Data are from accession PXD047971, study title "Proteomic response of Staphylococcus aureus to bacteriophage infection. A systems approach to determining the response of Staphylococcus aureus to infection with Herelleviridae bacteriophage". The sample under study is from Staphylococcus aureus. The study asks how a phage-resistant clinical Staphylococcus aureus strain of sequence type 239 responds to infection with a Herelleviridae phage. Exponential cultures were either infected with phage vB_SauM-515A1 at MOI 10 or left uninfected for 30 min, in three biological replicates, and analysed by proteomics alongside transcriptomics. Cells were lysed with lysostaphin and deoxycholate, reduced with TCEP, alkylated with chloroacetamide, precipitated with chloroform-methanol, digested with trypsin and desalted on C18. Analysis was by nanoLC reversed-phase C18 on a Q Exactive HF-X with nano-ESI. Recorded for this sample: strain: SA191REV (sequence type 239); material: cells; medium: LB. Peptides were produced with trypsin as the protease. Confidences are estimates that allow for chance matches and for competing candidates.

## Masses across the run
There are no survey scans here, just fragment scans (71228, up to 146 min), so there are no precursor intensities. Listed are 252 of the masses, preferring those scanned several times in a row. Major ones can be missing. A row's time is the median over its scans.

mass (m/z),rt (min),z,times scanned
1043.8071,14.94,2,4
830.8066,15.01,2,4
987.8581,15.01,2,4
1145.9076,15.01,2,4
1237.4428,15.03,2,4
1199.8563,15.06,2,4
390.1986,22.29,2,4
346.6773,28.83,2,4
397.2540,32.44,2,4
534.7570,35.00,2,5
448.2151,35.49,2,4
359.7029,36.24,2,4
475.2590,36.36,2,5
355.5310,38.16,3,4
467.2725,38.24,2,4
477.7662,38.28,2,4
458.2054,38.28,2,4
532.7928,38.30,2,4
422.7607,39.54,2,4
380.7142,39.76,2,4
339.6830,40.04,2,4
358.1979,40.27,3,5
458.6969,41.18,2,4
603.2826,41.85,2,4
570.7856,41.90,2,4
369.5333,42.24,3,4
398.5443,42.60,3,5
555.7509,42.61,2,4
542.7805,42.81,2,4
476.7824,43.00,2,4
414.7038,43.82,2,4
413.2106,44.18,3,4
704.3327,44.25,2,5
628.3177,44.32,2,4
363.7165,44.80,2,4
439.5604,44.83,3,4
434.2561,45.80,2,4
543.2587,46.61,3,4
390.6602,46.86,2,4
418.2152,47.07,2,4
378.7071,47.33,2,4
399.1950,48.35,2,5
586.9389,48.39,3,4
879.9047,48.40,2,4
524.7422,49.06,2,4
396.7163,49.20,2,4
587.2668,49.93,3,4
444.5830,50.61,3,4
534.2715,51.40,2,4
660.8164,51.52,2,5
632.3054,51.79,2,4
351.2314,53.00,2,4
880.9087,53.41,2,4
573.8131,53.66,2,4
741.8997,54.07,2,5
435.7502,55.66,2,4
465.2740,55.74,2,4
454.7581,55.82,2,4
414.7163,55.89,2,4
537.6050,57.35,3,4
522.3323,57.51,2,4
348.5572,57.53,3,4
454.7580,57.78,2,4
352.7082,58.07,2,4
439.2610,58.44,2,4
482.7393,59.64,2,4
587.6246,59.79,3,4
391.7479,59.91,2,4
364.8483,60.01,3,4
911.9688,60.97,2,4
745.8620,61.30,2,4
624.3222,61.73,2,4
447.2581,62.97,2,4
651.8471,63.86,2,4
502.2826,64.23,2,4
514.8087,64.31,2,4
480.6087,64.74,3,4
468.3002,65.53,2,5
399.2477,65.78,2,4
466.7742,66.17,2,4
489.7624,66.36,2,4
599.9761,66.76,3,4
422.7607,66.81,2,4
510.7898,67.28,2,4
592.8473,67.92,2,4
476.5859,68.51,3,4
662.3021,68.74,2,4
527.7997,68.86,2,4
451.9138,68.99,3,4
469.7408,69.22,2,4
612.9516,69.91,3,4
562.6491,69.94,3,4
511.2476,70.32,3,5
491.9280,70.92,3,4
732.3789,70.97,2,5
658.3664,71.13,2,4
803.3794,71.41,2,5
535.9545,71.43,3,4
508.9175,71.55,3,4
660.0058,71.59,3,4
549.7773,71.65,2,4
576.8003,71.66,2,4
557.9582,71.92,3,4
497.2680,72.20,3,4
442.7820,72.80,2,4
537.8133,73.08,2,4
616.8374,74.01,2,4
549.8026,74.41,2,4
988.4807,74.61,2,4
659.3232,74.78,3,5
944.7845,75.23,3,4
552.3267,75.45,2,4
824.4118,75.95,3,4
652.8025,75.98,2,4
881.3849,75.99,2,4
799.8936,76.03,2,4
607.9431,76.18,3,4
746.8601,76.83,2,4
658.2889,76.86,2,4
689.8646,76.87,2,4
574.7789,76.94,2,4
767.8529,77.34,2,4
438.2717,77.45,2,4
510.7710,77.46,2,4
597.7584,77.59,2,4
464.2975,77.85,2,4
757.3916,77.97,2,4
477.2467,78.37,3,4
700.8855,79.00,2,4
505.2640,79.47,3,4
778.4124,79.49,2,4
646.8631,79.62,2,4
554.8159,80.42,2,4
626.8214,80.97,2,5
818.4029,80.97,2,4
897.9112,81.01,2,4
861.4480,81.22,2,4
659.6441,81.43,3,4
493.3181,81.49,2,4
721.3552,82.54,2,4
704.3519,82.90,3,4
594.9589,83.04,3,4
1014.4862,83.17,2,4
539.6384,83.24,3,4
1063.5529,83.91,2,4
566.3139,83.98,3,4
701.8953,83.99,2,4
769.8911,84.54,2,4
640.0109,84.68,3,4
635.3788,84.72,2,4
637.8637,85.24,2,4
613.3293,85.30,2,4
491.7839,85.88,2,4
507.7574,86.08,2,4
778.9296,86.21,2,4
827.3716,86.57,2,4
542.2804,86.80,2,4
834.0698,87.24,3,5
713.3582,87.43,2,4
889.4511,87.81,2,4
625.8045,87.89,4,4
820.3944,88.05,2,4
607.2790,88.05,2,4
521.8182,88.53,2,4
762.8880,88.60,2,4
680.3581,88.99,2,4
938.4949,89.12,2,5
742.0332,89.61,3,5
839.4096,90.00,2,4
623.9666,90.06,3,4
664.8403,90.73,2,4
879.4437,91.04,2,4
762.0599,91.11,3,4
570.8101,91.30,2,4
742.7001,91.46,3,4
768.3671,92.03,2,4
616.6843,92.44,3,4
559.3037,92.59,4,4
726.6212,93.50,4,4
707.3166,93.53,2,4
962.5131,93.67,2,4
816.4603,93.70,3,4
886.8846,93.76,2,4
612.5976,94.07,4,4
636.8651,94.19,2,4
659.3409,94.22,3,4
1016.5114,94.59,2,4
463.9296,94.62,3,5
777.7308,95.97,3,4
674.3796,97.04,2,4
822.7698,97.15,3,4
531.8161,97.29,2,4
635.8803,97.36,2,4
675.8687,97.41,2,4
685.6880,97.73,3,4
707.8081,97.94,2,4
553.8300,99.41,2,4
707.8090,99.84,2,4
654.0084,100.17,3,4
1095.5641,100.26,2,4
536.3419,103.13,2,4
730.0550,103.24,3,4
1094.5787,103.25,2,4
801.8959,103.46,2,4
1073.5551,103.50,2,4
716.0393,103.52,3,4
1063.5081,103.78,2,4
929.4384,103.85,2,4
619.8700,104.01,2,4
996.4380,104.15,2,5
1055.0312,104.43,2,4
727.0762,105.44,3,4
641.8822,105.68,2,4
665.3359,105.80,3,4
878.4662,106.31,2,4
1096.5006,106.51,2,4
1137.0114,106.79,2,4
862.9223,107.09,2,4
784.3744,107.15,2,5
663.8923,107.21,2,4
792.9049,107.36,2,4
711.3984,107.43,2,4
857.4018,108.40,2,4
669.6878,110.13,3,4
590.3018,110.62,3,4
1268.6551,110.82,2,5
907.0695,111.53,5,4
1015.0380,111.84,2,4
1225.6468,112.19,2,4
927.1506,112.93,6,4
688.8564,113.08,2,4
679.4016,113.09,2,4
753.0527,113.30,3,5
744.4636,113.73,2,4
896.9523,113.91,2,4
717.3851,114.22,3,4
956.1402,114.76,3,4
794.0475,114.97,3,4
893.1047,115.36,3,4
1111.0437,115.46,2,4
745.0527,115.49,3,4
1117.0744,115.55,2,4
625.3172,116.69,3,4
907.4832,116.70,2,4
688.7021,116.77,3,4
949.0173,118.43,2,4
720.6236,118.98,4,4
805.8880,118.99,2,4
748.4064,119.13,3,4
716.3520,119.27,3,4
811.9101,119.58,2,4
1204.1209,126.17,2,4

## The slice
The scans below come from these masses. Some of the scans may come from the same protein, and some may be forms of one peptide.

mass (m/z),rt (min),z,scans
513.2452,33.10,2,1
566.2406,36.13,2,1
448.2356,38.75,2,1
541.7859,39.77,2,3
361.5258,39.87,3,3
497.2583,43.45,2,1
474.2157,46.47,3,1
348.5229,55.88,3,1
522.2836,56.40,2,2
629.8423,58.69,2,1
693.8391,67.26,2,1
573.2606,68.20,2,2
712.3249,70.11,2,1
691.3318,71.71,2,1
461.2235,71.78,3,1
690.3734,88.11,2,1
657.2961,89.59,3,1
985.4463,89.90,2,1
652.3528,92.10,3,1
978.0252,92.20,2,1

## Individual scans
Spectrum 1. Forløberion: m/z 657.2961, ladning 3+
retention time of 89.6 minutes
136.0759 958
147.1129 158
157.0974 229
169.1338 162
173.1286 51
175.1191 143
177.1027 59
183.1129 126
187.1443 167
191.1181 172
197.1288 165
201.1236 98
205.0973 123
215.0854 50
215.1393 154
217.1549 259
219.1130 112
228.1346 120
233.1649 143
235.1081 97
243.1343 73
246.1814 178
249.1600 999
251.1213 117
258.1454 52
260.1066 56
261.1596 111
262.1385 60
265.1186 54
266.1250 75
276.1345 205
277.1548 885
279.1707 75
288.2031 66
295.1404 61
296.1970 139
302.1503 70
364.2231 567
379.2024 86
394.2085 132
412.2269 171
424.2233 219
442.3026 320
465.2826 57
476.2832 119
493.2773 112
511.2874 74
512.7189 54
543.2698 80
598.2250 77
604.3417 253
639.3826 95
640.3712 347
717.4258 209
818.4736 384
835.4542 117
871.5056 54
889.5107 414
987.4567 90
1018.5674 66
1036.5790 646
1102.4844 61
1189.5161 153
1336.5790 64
Candidate: GVAFGAMFSDSEDLMHQK
Certainty: 90%
Close rivals: -
Annotated peaks: 147.1129 -> y1, 157.0974 -> b2, 228.1346 -> b3, 258.1454 -> y2-NH3, 412.2269 -> y3, 543.2698 -> y4, 987.4567 -> y8, 1102.4844 -> y9, 1189.5161 -> y10, 1336.5790 -> y11
Looks chimeric with: YLFATIQTLSR (2+), giving 175.1191 -> y1, 277.1548 -> b2, 424.2233 -> b3, 476.2832 -> y4, 604.3417 -> y5, 717.4258 -> y6, 818.4736 -> y7, 889.5107 -> y8, 1036.5790 -> y9

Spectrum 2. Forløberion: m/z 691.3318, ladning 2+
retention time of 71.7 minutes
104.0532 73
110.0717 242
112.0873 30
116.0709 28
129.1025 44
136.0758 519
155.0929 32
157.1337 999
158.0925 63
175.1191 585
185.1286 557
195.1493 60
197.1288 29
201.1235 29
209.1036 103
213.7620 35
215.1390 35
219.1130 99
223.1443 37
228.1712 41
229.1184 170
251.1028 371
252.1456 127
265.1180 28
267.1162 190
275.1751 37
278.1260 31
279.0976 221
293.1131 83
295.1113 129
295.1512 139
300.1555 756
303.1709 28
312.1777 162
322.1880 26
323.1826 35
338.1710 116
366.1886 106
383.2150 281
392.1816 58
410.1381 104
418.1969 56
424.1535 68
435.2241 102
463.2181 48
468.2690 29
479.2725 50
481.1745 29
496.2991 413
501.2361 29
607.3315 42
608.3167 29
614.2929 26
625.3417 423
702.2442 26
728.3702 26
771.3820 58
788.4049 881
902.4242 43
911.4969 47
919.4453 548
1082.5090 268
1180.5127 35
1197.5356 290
Candidate: ALDYMYEIAHR
Certainty: 99%
Close rivals: -
Annotated peaks: 104.0532 -> imm M, 110.0717 -> imm H, 112.0873 -> imm R-NH3, 136.0758 -> imm Y, 157.1337 -> a2, 158.0925 -> y1-NH3, 175.1191 -> y1, 185.1286 -> b2, 201.1235 -> int LD-CO, 209.1036 -> int AH, 229.1184 -> int LD, 251.1028 -> int DY-CO, 265.1180 -> int YE-CO, 267.1162 -> int YM-CO, 279.0976 -> int DY, 293.1131 -> int YE, 295.1113 -> int YM, 295.1512 -> y2-NH3, 300.1555 -> b3, 312.1777 -> y2, 322.1880 -> int IAH, 366.1886 -> y3-NH3, 383.2150 -> y3, 392.1816 -> int LDY, 410.1381 -> int DYM, 424.1535 -> int MYE, 435.2241 -> a4, 463.2181 -> b4, 479.2725 -> y4-NH3, 496.2991 -> y4, 607.3315 -> y5-H2O, 608.3167 -> y5-NH3, 625.3417 -> y5, 771.3820 -> y6-NH3, 788.4049 -> y6, 902.4242 -> y7-NH3, 919.4453 -> y7, 1082.5090 -> y8, 1180.5127 -> y9-NH3, 1197.5356 -> y9

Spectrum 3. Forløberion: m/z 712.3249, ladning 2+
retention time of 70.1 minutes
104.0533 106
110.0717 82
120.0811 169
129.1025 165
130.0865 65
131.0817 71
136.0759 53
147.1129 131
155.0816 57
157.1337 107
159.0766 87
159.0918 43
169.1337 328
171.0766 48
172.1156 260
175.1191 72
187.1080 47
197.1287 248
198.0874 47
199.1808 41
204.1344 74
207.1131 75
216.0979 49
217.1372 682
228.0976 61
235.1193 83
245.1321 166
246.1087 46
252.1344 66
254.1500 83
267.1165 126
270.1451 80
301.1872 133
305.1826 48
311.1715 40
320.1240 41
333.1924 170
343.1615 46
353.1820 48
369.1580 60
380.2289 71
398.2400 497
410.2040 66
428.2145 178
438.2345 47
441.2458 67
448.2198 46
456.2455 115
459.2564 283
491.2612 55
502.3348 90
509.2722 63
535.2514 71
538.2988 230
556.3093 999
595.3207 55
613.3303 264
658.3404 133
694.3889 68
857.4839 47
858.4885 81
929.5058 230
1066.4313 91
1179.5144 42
Candidate: MIIGTDEESDWK
Certainty: 95%
Close rivals: -
Annotated peaks: 104.0533 -> imm M, 129.1025 -> y1-H2O, 130.0865 -> y1-NH3, 147.1129 -> y1, 159.0918 -> imm W, 217.1372 -> a2, 245.1321 -> b2, 333.1924 -> y2, 448.2198 -> y3, 535.2514 -> y4, 1066.4313 -> y9, 1179.5144 -> y10

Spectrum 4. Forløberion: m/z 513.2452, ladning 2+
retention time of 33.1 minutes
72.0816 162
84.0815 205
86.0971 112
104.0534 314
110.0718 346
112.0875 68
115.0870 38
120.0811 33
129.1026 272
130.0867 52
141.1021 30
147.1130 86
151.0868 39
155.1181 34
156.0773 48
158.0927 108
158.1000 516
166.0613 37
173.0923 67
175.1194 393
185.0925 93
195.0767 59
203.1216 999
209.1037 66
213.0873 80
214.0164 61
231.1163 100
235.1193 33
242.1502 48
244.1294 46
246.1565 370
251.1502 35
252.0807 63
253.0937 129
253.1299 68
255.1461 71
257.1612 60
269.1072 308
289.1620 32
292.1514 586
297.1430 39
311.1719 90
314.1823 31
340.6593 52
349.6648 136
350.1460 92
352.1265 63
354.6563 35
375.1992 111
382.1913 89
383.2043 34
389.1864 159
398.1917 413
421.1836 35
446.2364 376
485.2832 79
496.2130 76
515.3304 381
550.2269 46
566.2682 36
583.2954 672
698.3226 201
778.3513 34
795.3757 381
Candidate: MVPDHAEAR
Certainty: 99%
Close rivals: -
Annotated peaks: 72.0816 -> imm V, 104.0534 -> imm M, 110.0718 -> imm H, 112.0875 -> imm R-NH3, 158.0927 -> y1-NH3, 175.1194 -> y1, 185.0925 -> int PD-CO, 203.1216 -> a2, 209.1037 -> int HA, 213.0873 -> int PD, 231.1163 -> b2, 246.1565 -> y2, 253.0937 -> int DH, 292.1514 -> y5^2+, 340.6593 -> y6-H2O^2+, 349.6648 -> y6^2+, 350.1460 -> int PDH, 375.1992 -> y3, 389.1864 -> y7-H2O^2+, 398.1917 -> y7^2+, 421.1836 -> int PDHA, 446.2364 -> y4, 550.2269 -> int PDHAE, 566.2682 -> y5-NH3, 583.2954 -> y5, 698.3226 -> y6, 778.3513 -> y7-NH3, 795.3757 -> y7

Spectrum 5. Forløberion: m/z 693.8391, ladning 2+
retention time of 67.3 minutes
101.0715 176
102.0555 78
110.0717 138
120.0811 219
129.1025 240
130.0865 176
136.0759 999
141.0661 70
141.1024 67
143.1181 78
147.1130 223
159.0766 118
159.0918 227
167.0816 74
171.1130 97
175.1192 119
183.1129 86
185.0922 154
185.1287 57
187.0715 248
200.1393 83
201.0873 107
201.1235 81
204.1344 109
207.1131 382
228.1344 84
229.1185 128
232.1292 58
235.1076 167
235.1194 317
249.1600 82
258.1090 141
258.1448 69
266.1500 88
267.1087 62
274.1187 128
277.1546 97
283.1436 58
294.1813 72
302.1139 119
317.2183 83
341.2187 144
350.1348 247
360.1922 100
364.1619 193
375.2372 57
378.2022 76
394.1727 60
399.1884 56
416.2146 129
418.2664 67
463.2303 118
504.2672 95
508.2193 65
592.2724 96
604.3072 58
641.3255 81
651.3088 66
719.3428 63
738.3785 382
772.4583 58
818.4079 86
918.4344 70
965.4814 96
Candidate: YADWLPHEVEK
Certainty: 99%
Close rivals: -
Annotated peaks: 102.0555 -> imm E, 110.0717 -> imm H, 129.1025 -> y1-H2O, 130.0865 -> y1-NH3, 136.0759 -> imm Y, 147.1130 -> y1, 159.0918 -> imm W, 207.1131 -> a2, 235.1076 -> b2, 258.1448 -> y2-H2O, 350.1348 -> b3, 364.1619 -> int PHE, 463.2303 -> int PHEV, 504.2672 -> y4, 592.2724 -> int PHEVE, 641.3255 -> y5, 738.3785 -> y6

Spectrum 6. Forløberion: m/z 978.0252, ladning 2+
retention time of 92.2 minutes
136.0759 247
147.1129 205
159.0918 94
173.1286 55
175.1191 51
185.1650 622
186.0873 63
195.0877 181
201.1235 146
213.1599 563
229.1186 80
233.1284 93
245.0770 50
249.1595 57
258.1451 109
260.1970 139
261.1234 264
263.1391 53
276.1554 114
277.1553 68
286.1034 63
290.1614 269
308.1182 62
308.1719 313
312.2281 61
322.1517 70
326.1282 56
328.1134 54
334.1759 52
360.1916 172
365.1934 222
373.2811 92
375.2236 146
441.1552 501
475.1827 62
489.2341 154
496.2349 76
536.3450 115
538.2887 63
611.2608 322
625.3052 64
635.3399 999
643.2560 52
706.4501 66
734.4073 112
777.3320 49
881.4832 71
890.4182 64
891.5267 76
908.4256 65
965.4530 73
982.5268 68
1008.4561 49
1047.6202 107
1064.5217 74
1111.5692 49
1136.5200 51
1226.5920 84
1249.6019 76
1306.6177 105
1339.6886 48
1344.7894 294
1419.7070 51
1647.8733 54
Candidate: AVHGMDPSIGVNAGLYLLK
Certainty: 99%
Close rivals: -
Annotated peaks: 136.0759 -> imm Y, 147.1129 -> y1, 258.1451 -> int SIG, 260.1970 -> y2, 290.1614 -> b3-H2O, 308.1719 -> b3, 326.1282 -> int HGM, 334.1759 -> int GLY, 365.1934 -> b4, 373.2811 -> y3, 441.1552 -> int HGMD, 496.2349 -> b5, 536.3450 -> y4, 611.2608 -> b6, 625.3052 -> b13^2+, 706.4501 -> y6, 777.3320 -> b8-H2O, 890.4182 -> b9-H2O, 891.5267 -> y8, 908.4256 -> b9, 965.4530 -> b10, 1047.6202 -> y10, 1064.5217 -> b11, 1249.6019 -> b13, 1306.6177 -> b14, 1344.7894 -> y13, 1419.7070 -> b15, 1647.8733 -> y16
Looks chimeric with: VIVTNSIDETFVPYVEK (2+), giving 213.1599 -> b2, 276.1554 -> y2, 312.2281 -> b3, 375.2236 -> y3, 538.2887 -> y4, 635.3399 -> y5, 734.4073 -> y6, 881.4832 -> y7, 982.5268 -> y8, 1111.5692 -> y9, 1226.5920 -> y10

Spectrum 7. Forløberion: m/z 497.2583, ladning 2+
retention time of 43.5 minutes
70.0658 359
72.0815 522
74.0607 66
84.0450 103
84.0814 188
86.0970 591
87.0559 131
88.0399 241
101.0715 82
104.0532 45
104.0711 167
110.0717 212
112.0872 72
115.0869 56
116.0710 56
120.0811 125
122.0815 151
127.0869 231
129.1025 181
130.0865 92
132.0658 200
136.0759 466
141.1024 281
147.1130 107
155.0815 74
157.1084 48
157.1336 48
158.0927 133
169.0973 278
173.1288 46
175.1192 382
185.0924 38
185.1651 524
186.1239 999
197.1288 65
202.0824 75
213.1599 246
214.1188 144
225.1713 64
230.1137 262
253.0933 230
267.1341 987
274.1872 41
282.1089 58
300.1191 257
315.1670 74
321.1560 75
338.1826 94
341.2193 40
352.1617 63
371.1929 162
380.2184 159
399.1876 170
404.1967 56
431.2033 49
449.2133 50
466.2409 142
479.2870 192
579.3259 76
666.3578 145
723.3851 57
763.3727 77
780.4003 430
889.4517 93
Candidate: NVNSIQYR
Certainty: 99%
Close rivals: -
Annotated peaks: 72.0815 -> imm V, 84.0450 -> imm Q-NH3, 86.0970 -> imm L/I, 87.0559 -> a1, 101.0715 -> imm Q, 112.0872 -> imm R-NH3, 136.0759 -> imm Y, 157.1084 -> y1-H2O, 158.0927 -> y1-NH3, 175.1192 -> y1, 186.1239 -> a2, 214.1188 -> b2, 315.1670 -> int NSI, 321.1560 -> y2-NH3, 338.1826 -> y2, 449.2133 -> y3-NH3, 466.2409 -> y3, 579.3259 -> y4, 666.3578 -> y5, 763.3727 -> y6-NH3, 780.4003 -> y6

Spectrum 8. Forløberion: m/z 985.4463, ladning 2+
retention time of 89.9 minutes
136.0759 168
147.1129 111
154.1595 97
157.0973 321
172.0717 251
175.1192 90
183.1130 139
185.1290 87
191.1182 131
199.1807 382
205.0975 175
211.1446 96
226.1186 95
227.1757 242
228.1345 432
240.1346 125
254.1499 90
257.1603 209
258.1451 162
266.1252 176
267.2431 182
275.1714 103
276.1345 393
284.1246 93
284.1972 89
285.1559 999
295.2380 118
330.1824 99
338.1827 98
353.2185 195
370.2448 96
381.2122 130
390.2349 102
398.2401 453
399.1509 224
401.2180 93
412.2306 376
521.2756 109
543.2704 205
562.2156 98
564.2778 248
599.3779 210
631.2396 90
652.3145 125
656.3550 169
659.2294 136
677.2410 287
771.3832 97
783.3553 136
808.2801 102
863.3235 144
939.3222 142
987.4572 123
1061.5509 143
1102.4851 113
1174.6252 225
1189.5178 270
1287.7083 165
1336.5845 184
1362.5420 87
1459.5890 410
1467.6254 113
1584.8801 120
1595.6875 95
Same neutral mass as scan 1, in a different charge state and at about the same time. Recurring here: scan 1's b3, y1, y3, y4, y8, y9, y10 and y11.
Candidate: GVAFGAMFSDSEDLMHQK
Certainty: 99%
Close rivals: -
Annotated peaks: 147.1129 -> y1, 157.0973 -> b2, 228.1345 -> b3, 257.1603 -> y2-H2O, 258.1451 -> y2-NH3, 275.1714 -> y2, 276.1345 -> int AFG, 412.2306 -> y3, 543.2704 -> y4, 656.3550 -> y5, 771.3832 -> y6, 987.4572 -> y8, 1102.4851 -> y9, 1189.5178 -> y10, 1336.5845 -> y11, 1467.6254 -> y12, 1595.6875 -> y14

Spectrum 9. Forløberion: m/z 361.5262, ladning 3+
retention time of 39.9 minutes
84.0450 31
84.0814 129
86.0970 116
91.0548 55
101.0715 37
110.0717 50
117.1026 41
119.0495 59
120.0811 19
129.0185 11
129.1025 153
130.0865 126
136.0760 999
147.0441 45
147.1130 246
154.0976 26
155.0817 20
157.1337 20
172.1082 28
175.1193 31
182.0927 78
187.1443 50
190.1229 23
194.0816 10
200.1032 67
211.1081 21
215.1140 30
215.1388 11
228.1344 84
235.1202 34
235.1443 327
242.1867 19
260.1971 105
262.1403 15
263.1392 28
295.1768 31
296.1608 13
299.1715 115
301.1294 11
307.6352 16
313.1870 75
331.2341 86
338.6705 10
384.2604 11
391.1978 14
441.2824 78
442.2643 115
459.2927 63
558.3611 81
Candidate: VQPPHYVDK
Certainty: 90%
Close rivals: -
Annotated peaks: 84.0450 -> imm Q-NH3, 84.0814 -> imm K-NH3, 101.0715 -> imm Q, 110.0717 -> imm H, 129.1025 -> y1-H2O, 130.0865 -> y1-NH3, 136.0760 -> imm Y, 147.1130 -> y1, 211.1081 -> b2-NH3, 228.1344 -> b2, 262.1403 -> y2

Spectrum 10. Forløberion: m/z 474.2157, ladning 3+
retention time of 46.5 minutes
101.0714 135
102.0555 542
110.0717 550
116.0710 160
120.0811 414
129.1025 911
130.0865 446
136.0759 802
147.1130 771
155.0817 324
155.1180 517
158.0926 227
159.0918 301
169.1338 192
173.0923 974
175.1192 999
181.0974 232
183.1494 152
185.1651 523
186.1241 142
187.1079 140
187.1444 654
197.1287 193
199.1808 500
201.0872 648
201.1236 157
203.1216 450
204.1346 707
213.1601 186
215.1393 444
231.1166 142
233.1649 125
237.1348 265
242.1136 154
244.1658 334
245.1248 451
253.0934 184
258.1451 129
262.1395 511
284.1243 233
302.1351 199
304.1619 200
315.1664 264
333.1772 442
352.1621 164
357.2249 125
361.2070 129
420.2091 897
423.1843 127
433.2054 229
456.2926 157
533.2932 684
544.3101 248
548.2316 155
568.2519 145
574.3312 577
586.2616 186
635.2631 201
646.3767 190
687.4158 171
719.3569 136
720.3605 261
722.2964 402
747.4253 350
Candidate: VHDSFISSDEER
Certainty: 99%
Close rivals: -
Annotated peaks: 102.0555 -> imm E, 110.0717 -> imm H, 120.0811 -> imm F, 158.0926 -> y1-NH3, 175.1192 -> y1, 237.1348 -> b2, 304.1619 -> y2, 352.1621 -> b3, 433.2054 -> y3, 548.2316 -> y4, 568.2519 -> b5-H2O, 586.2616 -> b5, 635.2631 -> y5, 722.2964 -> y6

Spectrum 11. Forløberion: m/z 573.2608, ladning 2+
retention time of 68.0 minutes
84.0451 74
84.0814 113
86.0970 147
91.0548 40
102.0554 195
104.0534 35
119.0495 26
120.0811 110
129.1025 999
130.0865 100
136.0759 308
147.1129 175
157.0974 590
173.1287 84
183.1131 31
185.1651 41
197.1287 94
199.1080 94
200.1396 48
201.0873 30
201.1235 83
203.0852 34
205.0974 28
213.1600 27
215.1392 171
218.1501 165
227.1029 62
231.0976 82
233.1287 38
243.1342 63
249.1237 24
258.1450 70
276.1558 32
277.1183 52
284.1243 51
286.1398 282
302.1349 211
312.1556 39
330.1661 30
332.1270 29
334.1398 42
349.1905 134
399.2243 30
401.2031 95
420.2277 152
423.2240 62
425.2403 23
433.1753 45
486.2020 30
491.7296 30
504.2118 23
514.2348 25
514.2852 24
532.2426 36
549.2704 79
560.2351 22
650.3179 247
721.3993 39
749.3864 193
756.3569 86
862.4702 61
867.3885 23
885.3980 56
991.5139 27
Candidate: YPEGFEFEK
Certainty: 99%
Close rivals: -
Annotated peaks: 84.0451 -> imm E-H2O, 84.0814 -> imm K-NH3, 102.0554 -> imm E, 120.0811 -> imm F, 129.1025 -> y1-H2O, 130.0865 -> y1-NH3, 136.0759 -> imm Y, 147.1129 -> y1, 233.1287 -> a2, 258.1450 -> y2-H2O, 276.1558 -> y2, 423.2240 -> y3, 491.7296 -> y8^2+, 756.3569 -> y6, 867.3885 -> y7-H2O, 885.3980 -> y7

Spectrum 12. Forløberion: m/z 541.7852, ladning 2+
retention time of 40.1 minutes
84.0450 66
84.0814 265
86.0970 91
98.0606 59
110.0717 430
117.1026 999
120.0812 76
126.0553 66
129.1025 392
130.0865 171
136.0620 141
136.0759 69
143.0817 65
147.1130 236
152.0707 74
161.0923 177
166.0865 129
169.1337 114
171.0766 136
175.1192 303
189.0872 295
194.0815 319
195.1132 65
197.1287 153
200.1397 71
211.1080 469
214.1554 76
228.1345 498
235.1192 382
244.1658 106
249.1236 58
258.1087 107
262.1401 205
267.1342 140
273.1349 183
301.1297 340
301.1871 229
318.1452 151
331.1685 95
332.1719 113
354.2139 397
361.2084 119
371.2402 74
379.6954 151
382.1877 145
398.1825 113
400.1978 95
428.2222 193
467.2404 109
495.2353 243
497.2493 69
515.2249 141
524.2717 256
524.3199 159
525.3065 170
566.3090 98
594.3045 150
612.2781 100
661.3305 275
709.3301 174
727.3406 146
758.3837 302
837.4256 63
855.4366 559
The same neutral mass as scan 9, at another charge and at about the same time. The peaks in common include that scan's b2, y1 and y2.
Candidate: VQPPHYVDK
Certainty: 99%
Close rivals: -
Annotated peaks: 84.0450 -> imm Q-NH3, 84.0814 -> imm K-NH3, 110.0717 -> imm H, 129.1025 -> y1-H2O, 130.0865 -> y1-NH3, 136.0759 -> imm Y, 147.1130 -> y1, 200.1397 -> a2, 211.1080 -> b2-NH3, 228.1345 -> b2, 262.1401 -> y2, 331.1685 -> y5^2+, 332.1719 -> int PPH, 361.2084 -> y3, 379.6954 -> y6^2+, 398.1825 -> int PHY, 400.1978 -> int HYV, 428.2222 -> y7^2+, 495.2353 -> int PPHY, 497.2493 -> int PHYV, 515.2249 -> int HYVD, 524.2717 -> y4, 594.3045 -> int PPHYV, 612.2781 -> int PHYVD, 661.3305 -> y5, 709.3301 -> int PPHYVD, 758.3837 -> y6, 837.4256 -> y7-H2O, 855.4366 -> y7

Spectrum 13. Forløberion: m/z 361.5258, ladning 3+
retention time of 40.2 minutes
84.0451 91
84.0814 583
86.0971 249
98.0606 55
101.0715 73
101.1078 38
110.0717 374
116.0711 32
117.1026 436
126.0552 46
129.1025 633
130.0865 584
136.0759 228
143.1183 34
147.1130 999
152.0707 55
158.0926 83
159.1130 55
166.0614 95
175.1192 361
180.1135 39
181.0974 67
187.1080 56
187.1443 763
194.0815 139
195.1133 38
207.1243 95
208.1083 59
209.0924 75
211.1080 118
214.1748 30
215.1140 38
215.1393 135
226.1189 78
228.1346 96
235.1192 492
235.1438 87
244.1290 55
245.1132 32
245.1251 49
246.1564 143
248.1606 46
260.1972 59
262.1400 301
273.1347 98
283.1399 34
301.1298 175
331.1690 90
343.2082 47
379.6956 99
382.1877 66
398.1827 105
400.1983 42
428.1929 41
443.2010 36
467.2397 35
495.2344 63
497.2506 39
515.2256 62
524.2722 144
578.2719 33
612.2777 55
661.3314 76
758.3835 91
The same neutral mass as scan 12, in a different charge state and at about the same time. The peaks in common include that scan's b2, y1, y2, y4, y5, y5^2+, y6 and y6^2+.
Candidate: VQPPHYVDK
Certainty: 99%
Close rivals: -
Annotated peaks: 84.0451 -> imm Q-NH3, 84.0814 -> imm K-NH3, 101.0715 -> imm Q, 101.1078 -> imm K, 110.0717 -> imm H, 129.1025 -> y1-H2O, 130.0865 -> y1-NH3, 136.0759 -> imm Y, 147.1130 -> y1, 211.1080 -> b2-NH3, 228.1346 -> b2, 244.1290 -> y2-H2O, 245.1132 -> y2-NH3, 262.1400 -> y2, 331.1690 -> y5^2+, 379.6956 -> y6^2+, 398.1827 -> int PHY, 400.1983 -> int HYV, 495.2344 -> int PPHY, 497.2506 -> int PHYV, 515.2256 -> int HYVD, 524.2722 -> y4, 612.2777 -> int PHYVD, 661.3314 -> y5, 758.3835 -> y6

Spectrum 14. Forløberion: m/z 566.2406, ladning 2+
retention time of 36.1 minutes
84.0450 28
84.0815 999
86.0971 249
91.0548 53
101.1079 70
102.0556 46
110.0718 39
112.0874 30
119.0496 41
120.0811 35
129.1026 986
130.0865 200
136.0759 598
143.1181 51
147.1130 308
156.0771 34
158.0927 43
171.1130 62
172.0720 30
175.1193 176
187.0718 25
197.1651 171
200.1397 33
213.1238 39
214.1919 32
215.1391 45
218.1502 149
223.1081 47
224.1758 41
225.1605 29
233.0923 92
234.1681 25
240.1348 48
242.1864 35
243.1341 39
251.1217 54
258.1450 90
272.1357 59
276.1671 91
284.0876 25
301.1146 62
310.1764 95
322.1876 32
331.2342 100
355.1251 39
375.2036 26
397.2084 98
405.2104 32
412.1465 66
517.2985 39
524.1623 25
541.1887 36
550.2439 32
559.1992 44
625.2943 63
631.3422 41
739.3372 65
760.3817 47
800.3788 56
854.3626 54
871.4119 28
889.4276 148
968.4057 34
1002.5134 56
Candidate: YNDNGYETR
Certainty: 99%
Close rivals: -
Annotated peaks: 84.0450 -> imm E-H2O, 102.0556 -> imm E, 112.0874 -> imm R-NH3, 136.0759 -> imm Y, 158.0927 -> y1-NH3, 175.1193 -> y1, 276.1671 -> y2, 405.2104 -> y3, 625.2943 -> y5, 739.3372 -> y6, 854.3626 -> y7, 968.4057 -> y8
Looks chimeric with: KIEENGELAK (2+), giving 147.1130 -> y1, 218.1502 -> y2, 242.1864 -> b2, 331.2342 -> y3, 517.2985 -> y5, 631.3422 -> y6, 760.3817 -> y7, 800.3788 -> b7, 889.4276 -> y8, 1002.5134 -> y9

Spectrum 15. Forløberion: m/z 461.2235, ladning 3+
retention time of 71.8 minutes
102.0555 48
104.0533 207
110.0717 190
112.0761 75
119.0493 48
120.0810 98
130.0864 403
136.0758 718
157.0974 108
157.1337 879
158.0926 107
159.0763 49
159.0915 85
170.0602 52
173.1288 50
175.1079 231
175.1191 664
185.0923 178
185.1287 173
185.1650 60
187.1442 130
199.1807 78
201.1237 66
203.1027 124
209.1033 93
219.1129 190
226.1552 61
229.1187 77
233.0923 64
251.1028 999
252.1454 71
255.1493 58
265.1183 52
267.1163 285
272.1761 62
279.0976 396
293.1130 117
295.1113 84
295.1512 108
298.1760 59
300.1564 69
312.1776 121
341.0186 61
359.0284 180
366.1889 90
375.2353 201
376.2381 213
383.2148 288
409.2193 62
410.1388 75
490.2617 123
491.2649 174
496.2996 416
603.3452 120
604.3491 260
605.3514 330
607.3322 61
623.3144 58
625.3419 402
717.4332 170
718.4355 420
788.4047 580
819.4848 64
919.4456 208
The same neutral mass as scan 2, in a different charge state and at about the same time. Shared peaks include that scan's b3, y1, y2, y3, y4, y5, y6 and y7.
Candidate: ALDYMYEIAHR
Certainty: 99%
Close rivals: -
Annotated peaks: 102.0555 -> imm E, 104.0533 -> imm M, 110.0717 -> imm H, 136.0758 -> imm Y, 157.1337 -> a2, 158.0926 -> y1-NH3, 175.1191 -> y1, 185.1287 -> b2, 201.1237 -> int LD-CO, 209.1033 -> int AH, 229.1187 -> int LD, 251.1028 -> int DY-CO, 265.1183 -> int YE-CO, 267.1163 -> int YM-CO, 279.0976 -> int DY, 293.1130 -> int YE, 295.1113 -> int YM, 295.1512 -> y2-NH3, 300.1564 -> b3, 312.1776 -> y2, 366.1889 -> y3-NH3, 383.2148 -> y3, 410.1388 -> int DYM, 496.2996 -> y4, 607.3322 -> y5-H2O, 625.3419 -> y5, 788.4047 -> y6, 919.4456 -> y7

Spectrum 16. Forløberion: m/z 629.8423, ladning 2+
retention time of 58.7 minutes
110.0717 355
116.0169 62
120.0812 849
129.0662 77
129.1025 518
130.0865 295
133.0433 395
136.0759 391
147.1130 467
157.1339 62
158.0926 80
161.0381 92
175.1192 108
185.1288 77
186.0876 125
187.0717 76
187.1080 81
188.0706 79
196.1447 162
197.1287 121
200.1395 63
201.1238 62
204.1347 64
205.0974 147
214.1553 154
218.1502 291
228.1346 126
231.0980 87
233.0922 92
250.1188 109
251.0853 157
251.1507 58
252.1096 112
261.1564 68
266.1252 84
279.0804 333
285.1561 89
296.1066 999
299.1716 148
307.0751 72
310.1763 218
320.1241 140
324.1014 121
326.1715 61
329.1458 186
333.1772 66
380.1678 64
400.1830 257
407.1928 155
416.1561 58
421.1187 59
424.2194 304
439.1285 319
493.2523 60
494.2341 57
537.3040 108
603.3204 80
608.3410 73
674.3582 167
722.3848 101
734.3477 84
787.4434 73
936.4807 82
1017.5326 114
Candidate: QITEIASINNR
Certainty: 80%
Close rivals: something else - 20%
Annotated peaks: 158.0926 -> y1-NH3, 175.1192 -> y1, 214.1553 -> a2, 326.1715 -> b3-NH3, 603.3204 -> y5, 674.3582 -> y6, 787.4434 -> y7, 1017.5326 -> y9

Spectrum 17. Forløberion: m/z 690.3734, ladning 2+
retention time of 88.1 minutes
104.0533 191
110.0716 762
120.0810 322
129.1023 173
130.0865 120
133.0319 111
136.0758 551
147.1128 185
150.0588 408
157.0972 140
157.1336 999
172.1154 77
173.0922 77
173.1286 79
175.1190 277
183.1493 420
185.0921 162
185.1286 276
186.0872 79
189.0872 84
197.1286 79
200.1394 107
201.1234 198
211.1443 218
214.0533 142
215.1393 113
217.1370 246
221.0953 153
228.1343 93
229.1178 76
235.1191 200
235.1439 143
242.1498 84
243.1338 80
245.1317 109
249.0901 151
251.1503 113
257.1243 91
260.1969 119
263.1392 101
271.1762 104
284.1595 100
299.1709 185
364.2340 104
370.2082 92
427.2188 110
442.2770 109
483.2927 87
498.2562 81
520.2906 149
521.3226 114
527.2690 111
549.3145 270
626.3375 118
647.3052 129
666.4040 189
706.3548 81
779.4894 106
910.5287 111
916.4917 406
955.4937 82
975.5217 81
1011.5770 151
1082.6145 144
Candidate: ALGGALIHPSLEAM
Certainty: 99%
Close rivals: -
Annotated peaks: 104.0533 -> imm M, 110.0716 -> imm H, 150.0588 -> y1, 157.1336 -> a2, 185.1286 -> b2, 186.0872 -> int GGA, 221.0953 -> y2, 228.1343 -> int LGG, 242.1498 -> b3, 271.1762 -> a4, 299.1709 -> b4, 364.2340 -> int LIH, 370.2082 -> b5, 427.2188 -> int PSLE, 483.2927 -> b6, 498.2562 -> int PSLEA, 647.3052 -> y6

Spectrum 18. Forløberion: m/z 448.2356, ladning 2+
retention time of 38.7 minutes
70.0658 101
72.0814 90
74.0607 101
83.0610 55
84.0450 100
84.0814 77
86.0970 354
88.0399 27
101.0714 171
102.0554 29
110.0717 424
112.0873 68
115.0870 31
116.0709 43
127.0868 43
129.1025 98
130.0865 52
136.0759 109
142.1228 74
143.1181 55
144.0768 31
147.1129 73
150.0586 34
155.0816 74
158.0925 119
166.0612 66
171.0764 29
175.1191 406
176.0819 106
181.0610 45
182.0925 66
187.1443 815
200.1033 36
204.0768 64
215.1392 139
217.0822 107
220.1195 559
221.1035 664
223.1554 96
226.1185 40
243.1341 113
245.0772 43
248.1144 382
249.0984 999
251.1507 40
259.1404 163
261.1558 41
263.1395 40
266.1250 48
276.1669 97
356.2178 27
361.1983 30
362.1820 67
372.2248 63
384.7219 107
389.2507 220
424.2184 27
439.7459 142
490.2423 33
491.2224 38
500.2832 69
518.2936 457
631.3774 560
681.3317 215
Candidate: none found

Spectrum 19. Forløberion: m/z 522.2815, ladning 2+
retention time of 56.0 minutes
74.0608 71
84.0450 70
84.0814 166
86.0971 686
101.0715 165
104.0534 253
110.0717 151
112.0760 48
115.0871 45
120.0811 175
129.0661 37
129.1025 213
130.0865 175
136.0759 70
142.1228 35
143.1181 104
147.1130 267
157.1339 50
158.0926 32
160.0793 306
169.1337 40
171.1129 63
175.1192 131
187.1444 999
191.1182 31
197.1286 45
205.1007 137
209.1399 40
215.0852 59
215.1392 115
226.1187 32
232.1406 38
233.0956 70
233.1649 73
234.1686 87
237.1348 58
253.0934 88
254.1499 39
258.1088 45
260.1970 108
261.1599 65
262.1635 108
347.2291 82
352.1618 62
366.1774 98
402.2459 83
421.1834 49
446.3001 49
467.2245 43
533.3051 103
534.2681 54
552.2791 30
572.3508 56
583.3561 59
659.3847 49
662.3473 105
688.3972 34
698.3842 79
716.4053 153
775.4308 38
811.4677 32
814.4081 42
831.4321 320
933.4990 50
Candidate: MTIDHVSIK
Certainty: 99%
Close rivals: -
Annotated peaks: 74.0608 -> imm T, 84.0814 -> imm K-NH3, 86.0971 -> imm L/I, 104.0534 -> imm M, 110.0717 -> imm H, 129.1025 -> y1-H2O, 130.0865 -> y1-NH3, 147.1130 -> y1, 205.1007 -> a2, 215.0852 -> b2-H2O, 215.1392 -> y4-NH3^2+, 233.0956 -> b2, 260.1970 -> y2, 347.2291 -> y3, 352.1618 -> int DHV, 366.1774 -> int IDH, 446.3001 -> y4, 467.2245 -> int TIDH, 583.3561 -> y5, 698.3842 -> y6, 811.4677 -> y7

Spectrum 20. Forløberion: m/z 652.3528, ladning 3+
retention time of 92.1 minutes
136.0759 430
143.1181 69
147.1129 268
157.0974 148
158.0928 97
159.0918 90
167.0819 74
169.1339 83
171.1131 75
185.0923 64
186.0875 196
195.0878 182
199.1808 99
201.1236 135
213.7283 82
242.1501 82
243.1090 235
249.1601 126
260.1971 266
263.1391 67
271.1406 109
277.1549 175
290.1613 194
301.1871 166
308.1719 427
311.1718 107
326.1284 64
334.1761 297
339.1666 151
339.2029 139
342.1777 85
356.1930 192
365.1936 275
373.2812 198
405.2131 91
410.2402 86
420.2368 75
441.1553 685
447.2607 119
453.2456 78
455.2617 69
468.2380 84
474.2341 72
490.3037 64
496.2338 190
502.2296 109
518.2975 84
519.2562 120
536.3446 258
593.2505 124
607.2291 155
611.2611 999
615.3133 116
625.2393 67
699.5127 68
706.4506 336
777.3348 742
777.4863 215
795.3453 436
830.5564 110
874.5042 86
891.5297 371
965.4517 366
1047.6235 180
The same neutral mass as scan 6, in a different charge state and at about the same time. Shared peaks include scan 6's b10, y1, y2, y3, y4, y6, y8 and y10.
Candidate: AVHGMDPSIGVNAGLYLLK
Certainty: 99%
Close rivals: -
Annotated peaks: 136.0759 -> imm Y, 143.1181 -> a2, 147.1129 -> y1, 157.0974 -> int GV, 158.0928 -> int NA-CO, 167.0819 -> int PS-H2O, 171.1131 -> b2, 185.0923 -> int PS, 186.0875 -> int NA, 195.0878 -> int HG, 201.1236 -> int SI, 242.1501 -> int AGL, 243.1090 -> int NAG, 249.1601 -> int LY-CO, 260.1971 -> y2, 271.1406 -> int GVN, 277.1549 -> int LY, 290.1613 -> b3-H2O, 308.1719 -> b3, 326.1284 -> int HGM, 334.1761 -> int GLY, 342.1777 -> int GVNA, 356.1930 -> int NAGL, 365.1936 -> b4, 373.2812 -> y3, 405.2131 -> int AGLY, 441.1553 -> int HGMD, 447.2607 -> int GLYL, 468.2380 -> a5, 496.2338 -> b5, 536.3446 -> y4, 593.2505 -> b6-H2O, 611.2611 -> b6, 706.4506 -> y6, 777.3348 -> b8-H2O, 777.4863 -> y7, 795.3453 -> b8, 874.5042 -> y8-NH3, 891.5297 -> y8, 965.4517 -> b10, 1047.6235 -> y10

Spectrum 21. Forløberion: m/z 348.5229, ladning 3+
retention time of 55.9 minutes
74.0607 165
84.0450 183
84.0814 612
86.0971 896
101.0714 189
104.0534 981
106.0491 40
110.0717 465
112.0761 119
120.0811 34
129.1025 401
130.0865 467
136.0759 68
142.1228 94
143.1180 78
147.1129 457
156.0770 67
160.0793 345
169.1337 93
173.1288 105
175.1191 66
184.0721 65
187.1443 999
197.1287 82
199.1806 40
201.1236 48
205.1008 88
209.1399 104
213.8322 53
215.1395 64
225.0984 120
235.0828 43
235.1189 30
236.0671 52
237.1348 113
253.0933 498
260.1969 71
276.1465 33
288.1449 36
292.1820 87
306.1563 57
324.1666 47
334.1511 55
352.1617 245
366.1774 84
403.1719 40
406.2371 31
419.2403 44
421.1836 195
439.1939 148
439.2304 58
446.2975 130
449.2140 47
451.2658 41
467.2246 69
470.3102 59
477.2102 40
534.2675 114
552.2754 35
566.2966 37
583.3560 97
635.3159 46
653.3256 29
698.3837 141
The same neutral mass as scan 19, at another charge and at about the same time. The peaks in common include scan 19's y1, y2, y4, y5 and y6.
Candidate: MTIDHVSIK
Certainty: 99%
Close rivals: -
Annotated peaks: 74.0607 -> y1^2+, 84.0814 -> imm K-NH3, 86.0971 -> imm L/I, 104.0534 -> imm M, 110.0717 -> imm H, 129.1025 -> y1-H2O, 130.0865 -> y1-NH3, 147.1129 -> y1, 205.1008 -> a2, 215.1395 -> y4-NH3^2+, 260.1969 -> y2, 292.1820 -> y5^2+, 306.1563 -> int HVS-H2O, 324.1666 -> int HVS, 352.1617 -> int DHV, 366.1774 -> int IDH, 406.2371 -> y7^2+, 439.1939 -> int DHVS, 446.2975 -> y4, 467.2246 -> int TIDH, 583.3560 -> y5, 698.3837 -> y6

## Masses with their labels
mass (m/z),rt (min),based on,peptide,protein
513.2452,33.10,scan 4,MVPDHAEAR,SAV1751
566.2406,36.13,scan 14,YNDNGYETR,nadK
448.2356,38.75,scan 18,no label,-
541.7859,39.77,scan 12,VQPPHYVDK,SAV1751
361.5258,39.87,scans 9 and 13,VQPPHYVDK,SAV1751
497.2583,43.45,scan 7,NVNSIQYR,nadK
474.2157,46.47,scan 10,VHDSFISSDEER,nadK
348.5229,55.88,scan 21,MTIDHVSIK,nadK
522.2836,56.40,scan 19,MTIDHVSIK,nadK
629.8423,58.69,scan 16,QITEIASINNR (uncertain),"nadK, if the peptide is right"
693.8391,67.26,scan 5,YADWLPHEVEK,nadK
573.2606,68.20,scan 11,YPEGFEFEK,SAV1751
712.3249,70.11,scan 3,MIIGTDEESDWK,SAV1751
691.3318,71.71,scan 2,ALDYMYEIAHR,SAV1751
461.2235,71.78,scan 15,ALDYMYEIAHR,SAV1751
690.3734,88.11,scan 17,ALGGALIHPSLEAM,nadK
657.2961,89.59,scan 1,GVAFGAMFSDSEDLMHQK,SAV1751
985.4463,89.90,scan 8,GVAFGAMFSDSEDLMHQK,SAV1751
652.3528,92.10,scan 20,AVHGMDPSIGVNAGLYLLK,SAV1751
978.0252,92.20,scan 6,AVHGMDPSIGVNAGLYLLK,SAV1751

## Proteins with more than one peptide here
- Scans 1, 2, 3, 4, 6, 8, 9, 11, 12, 13, 15 and 20: 7 peptides of Putative dipeptidase SAV1751 (SAV1751, Q7A2R1). These scans cover residues 45-55, 143-154, 217-225, 267-285, 351-359, 380-388 and 425-442 of its 469 residues.
- Scans 5, 7, 10, 14, 17, 19 and 21: 6 peptides of NAD kinase (nadK, P65776). These scans cover residues 75-85, 109-117, 167-180, 220-228, 231-238 and 258-269 of its 269 residues. Scan 16 may belong here too.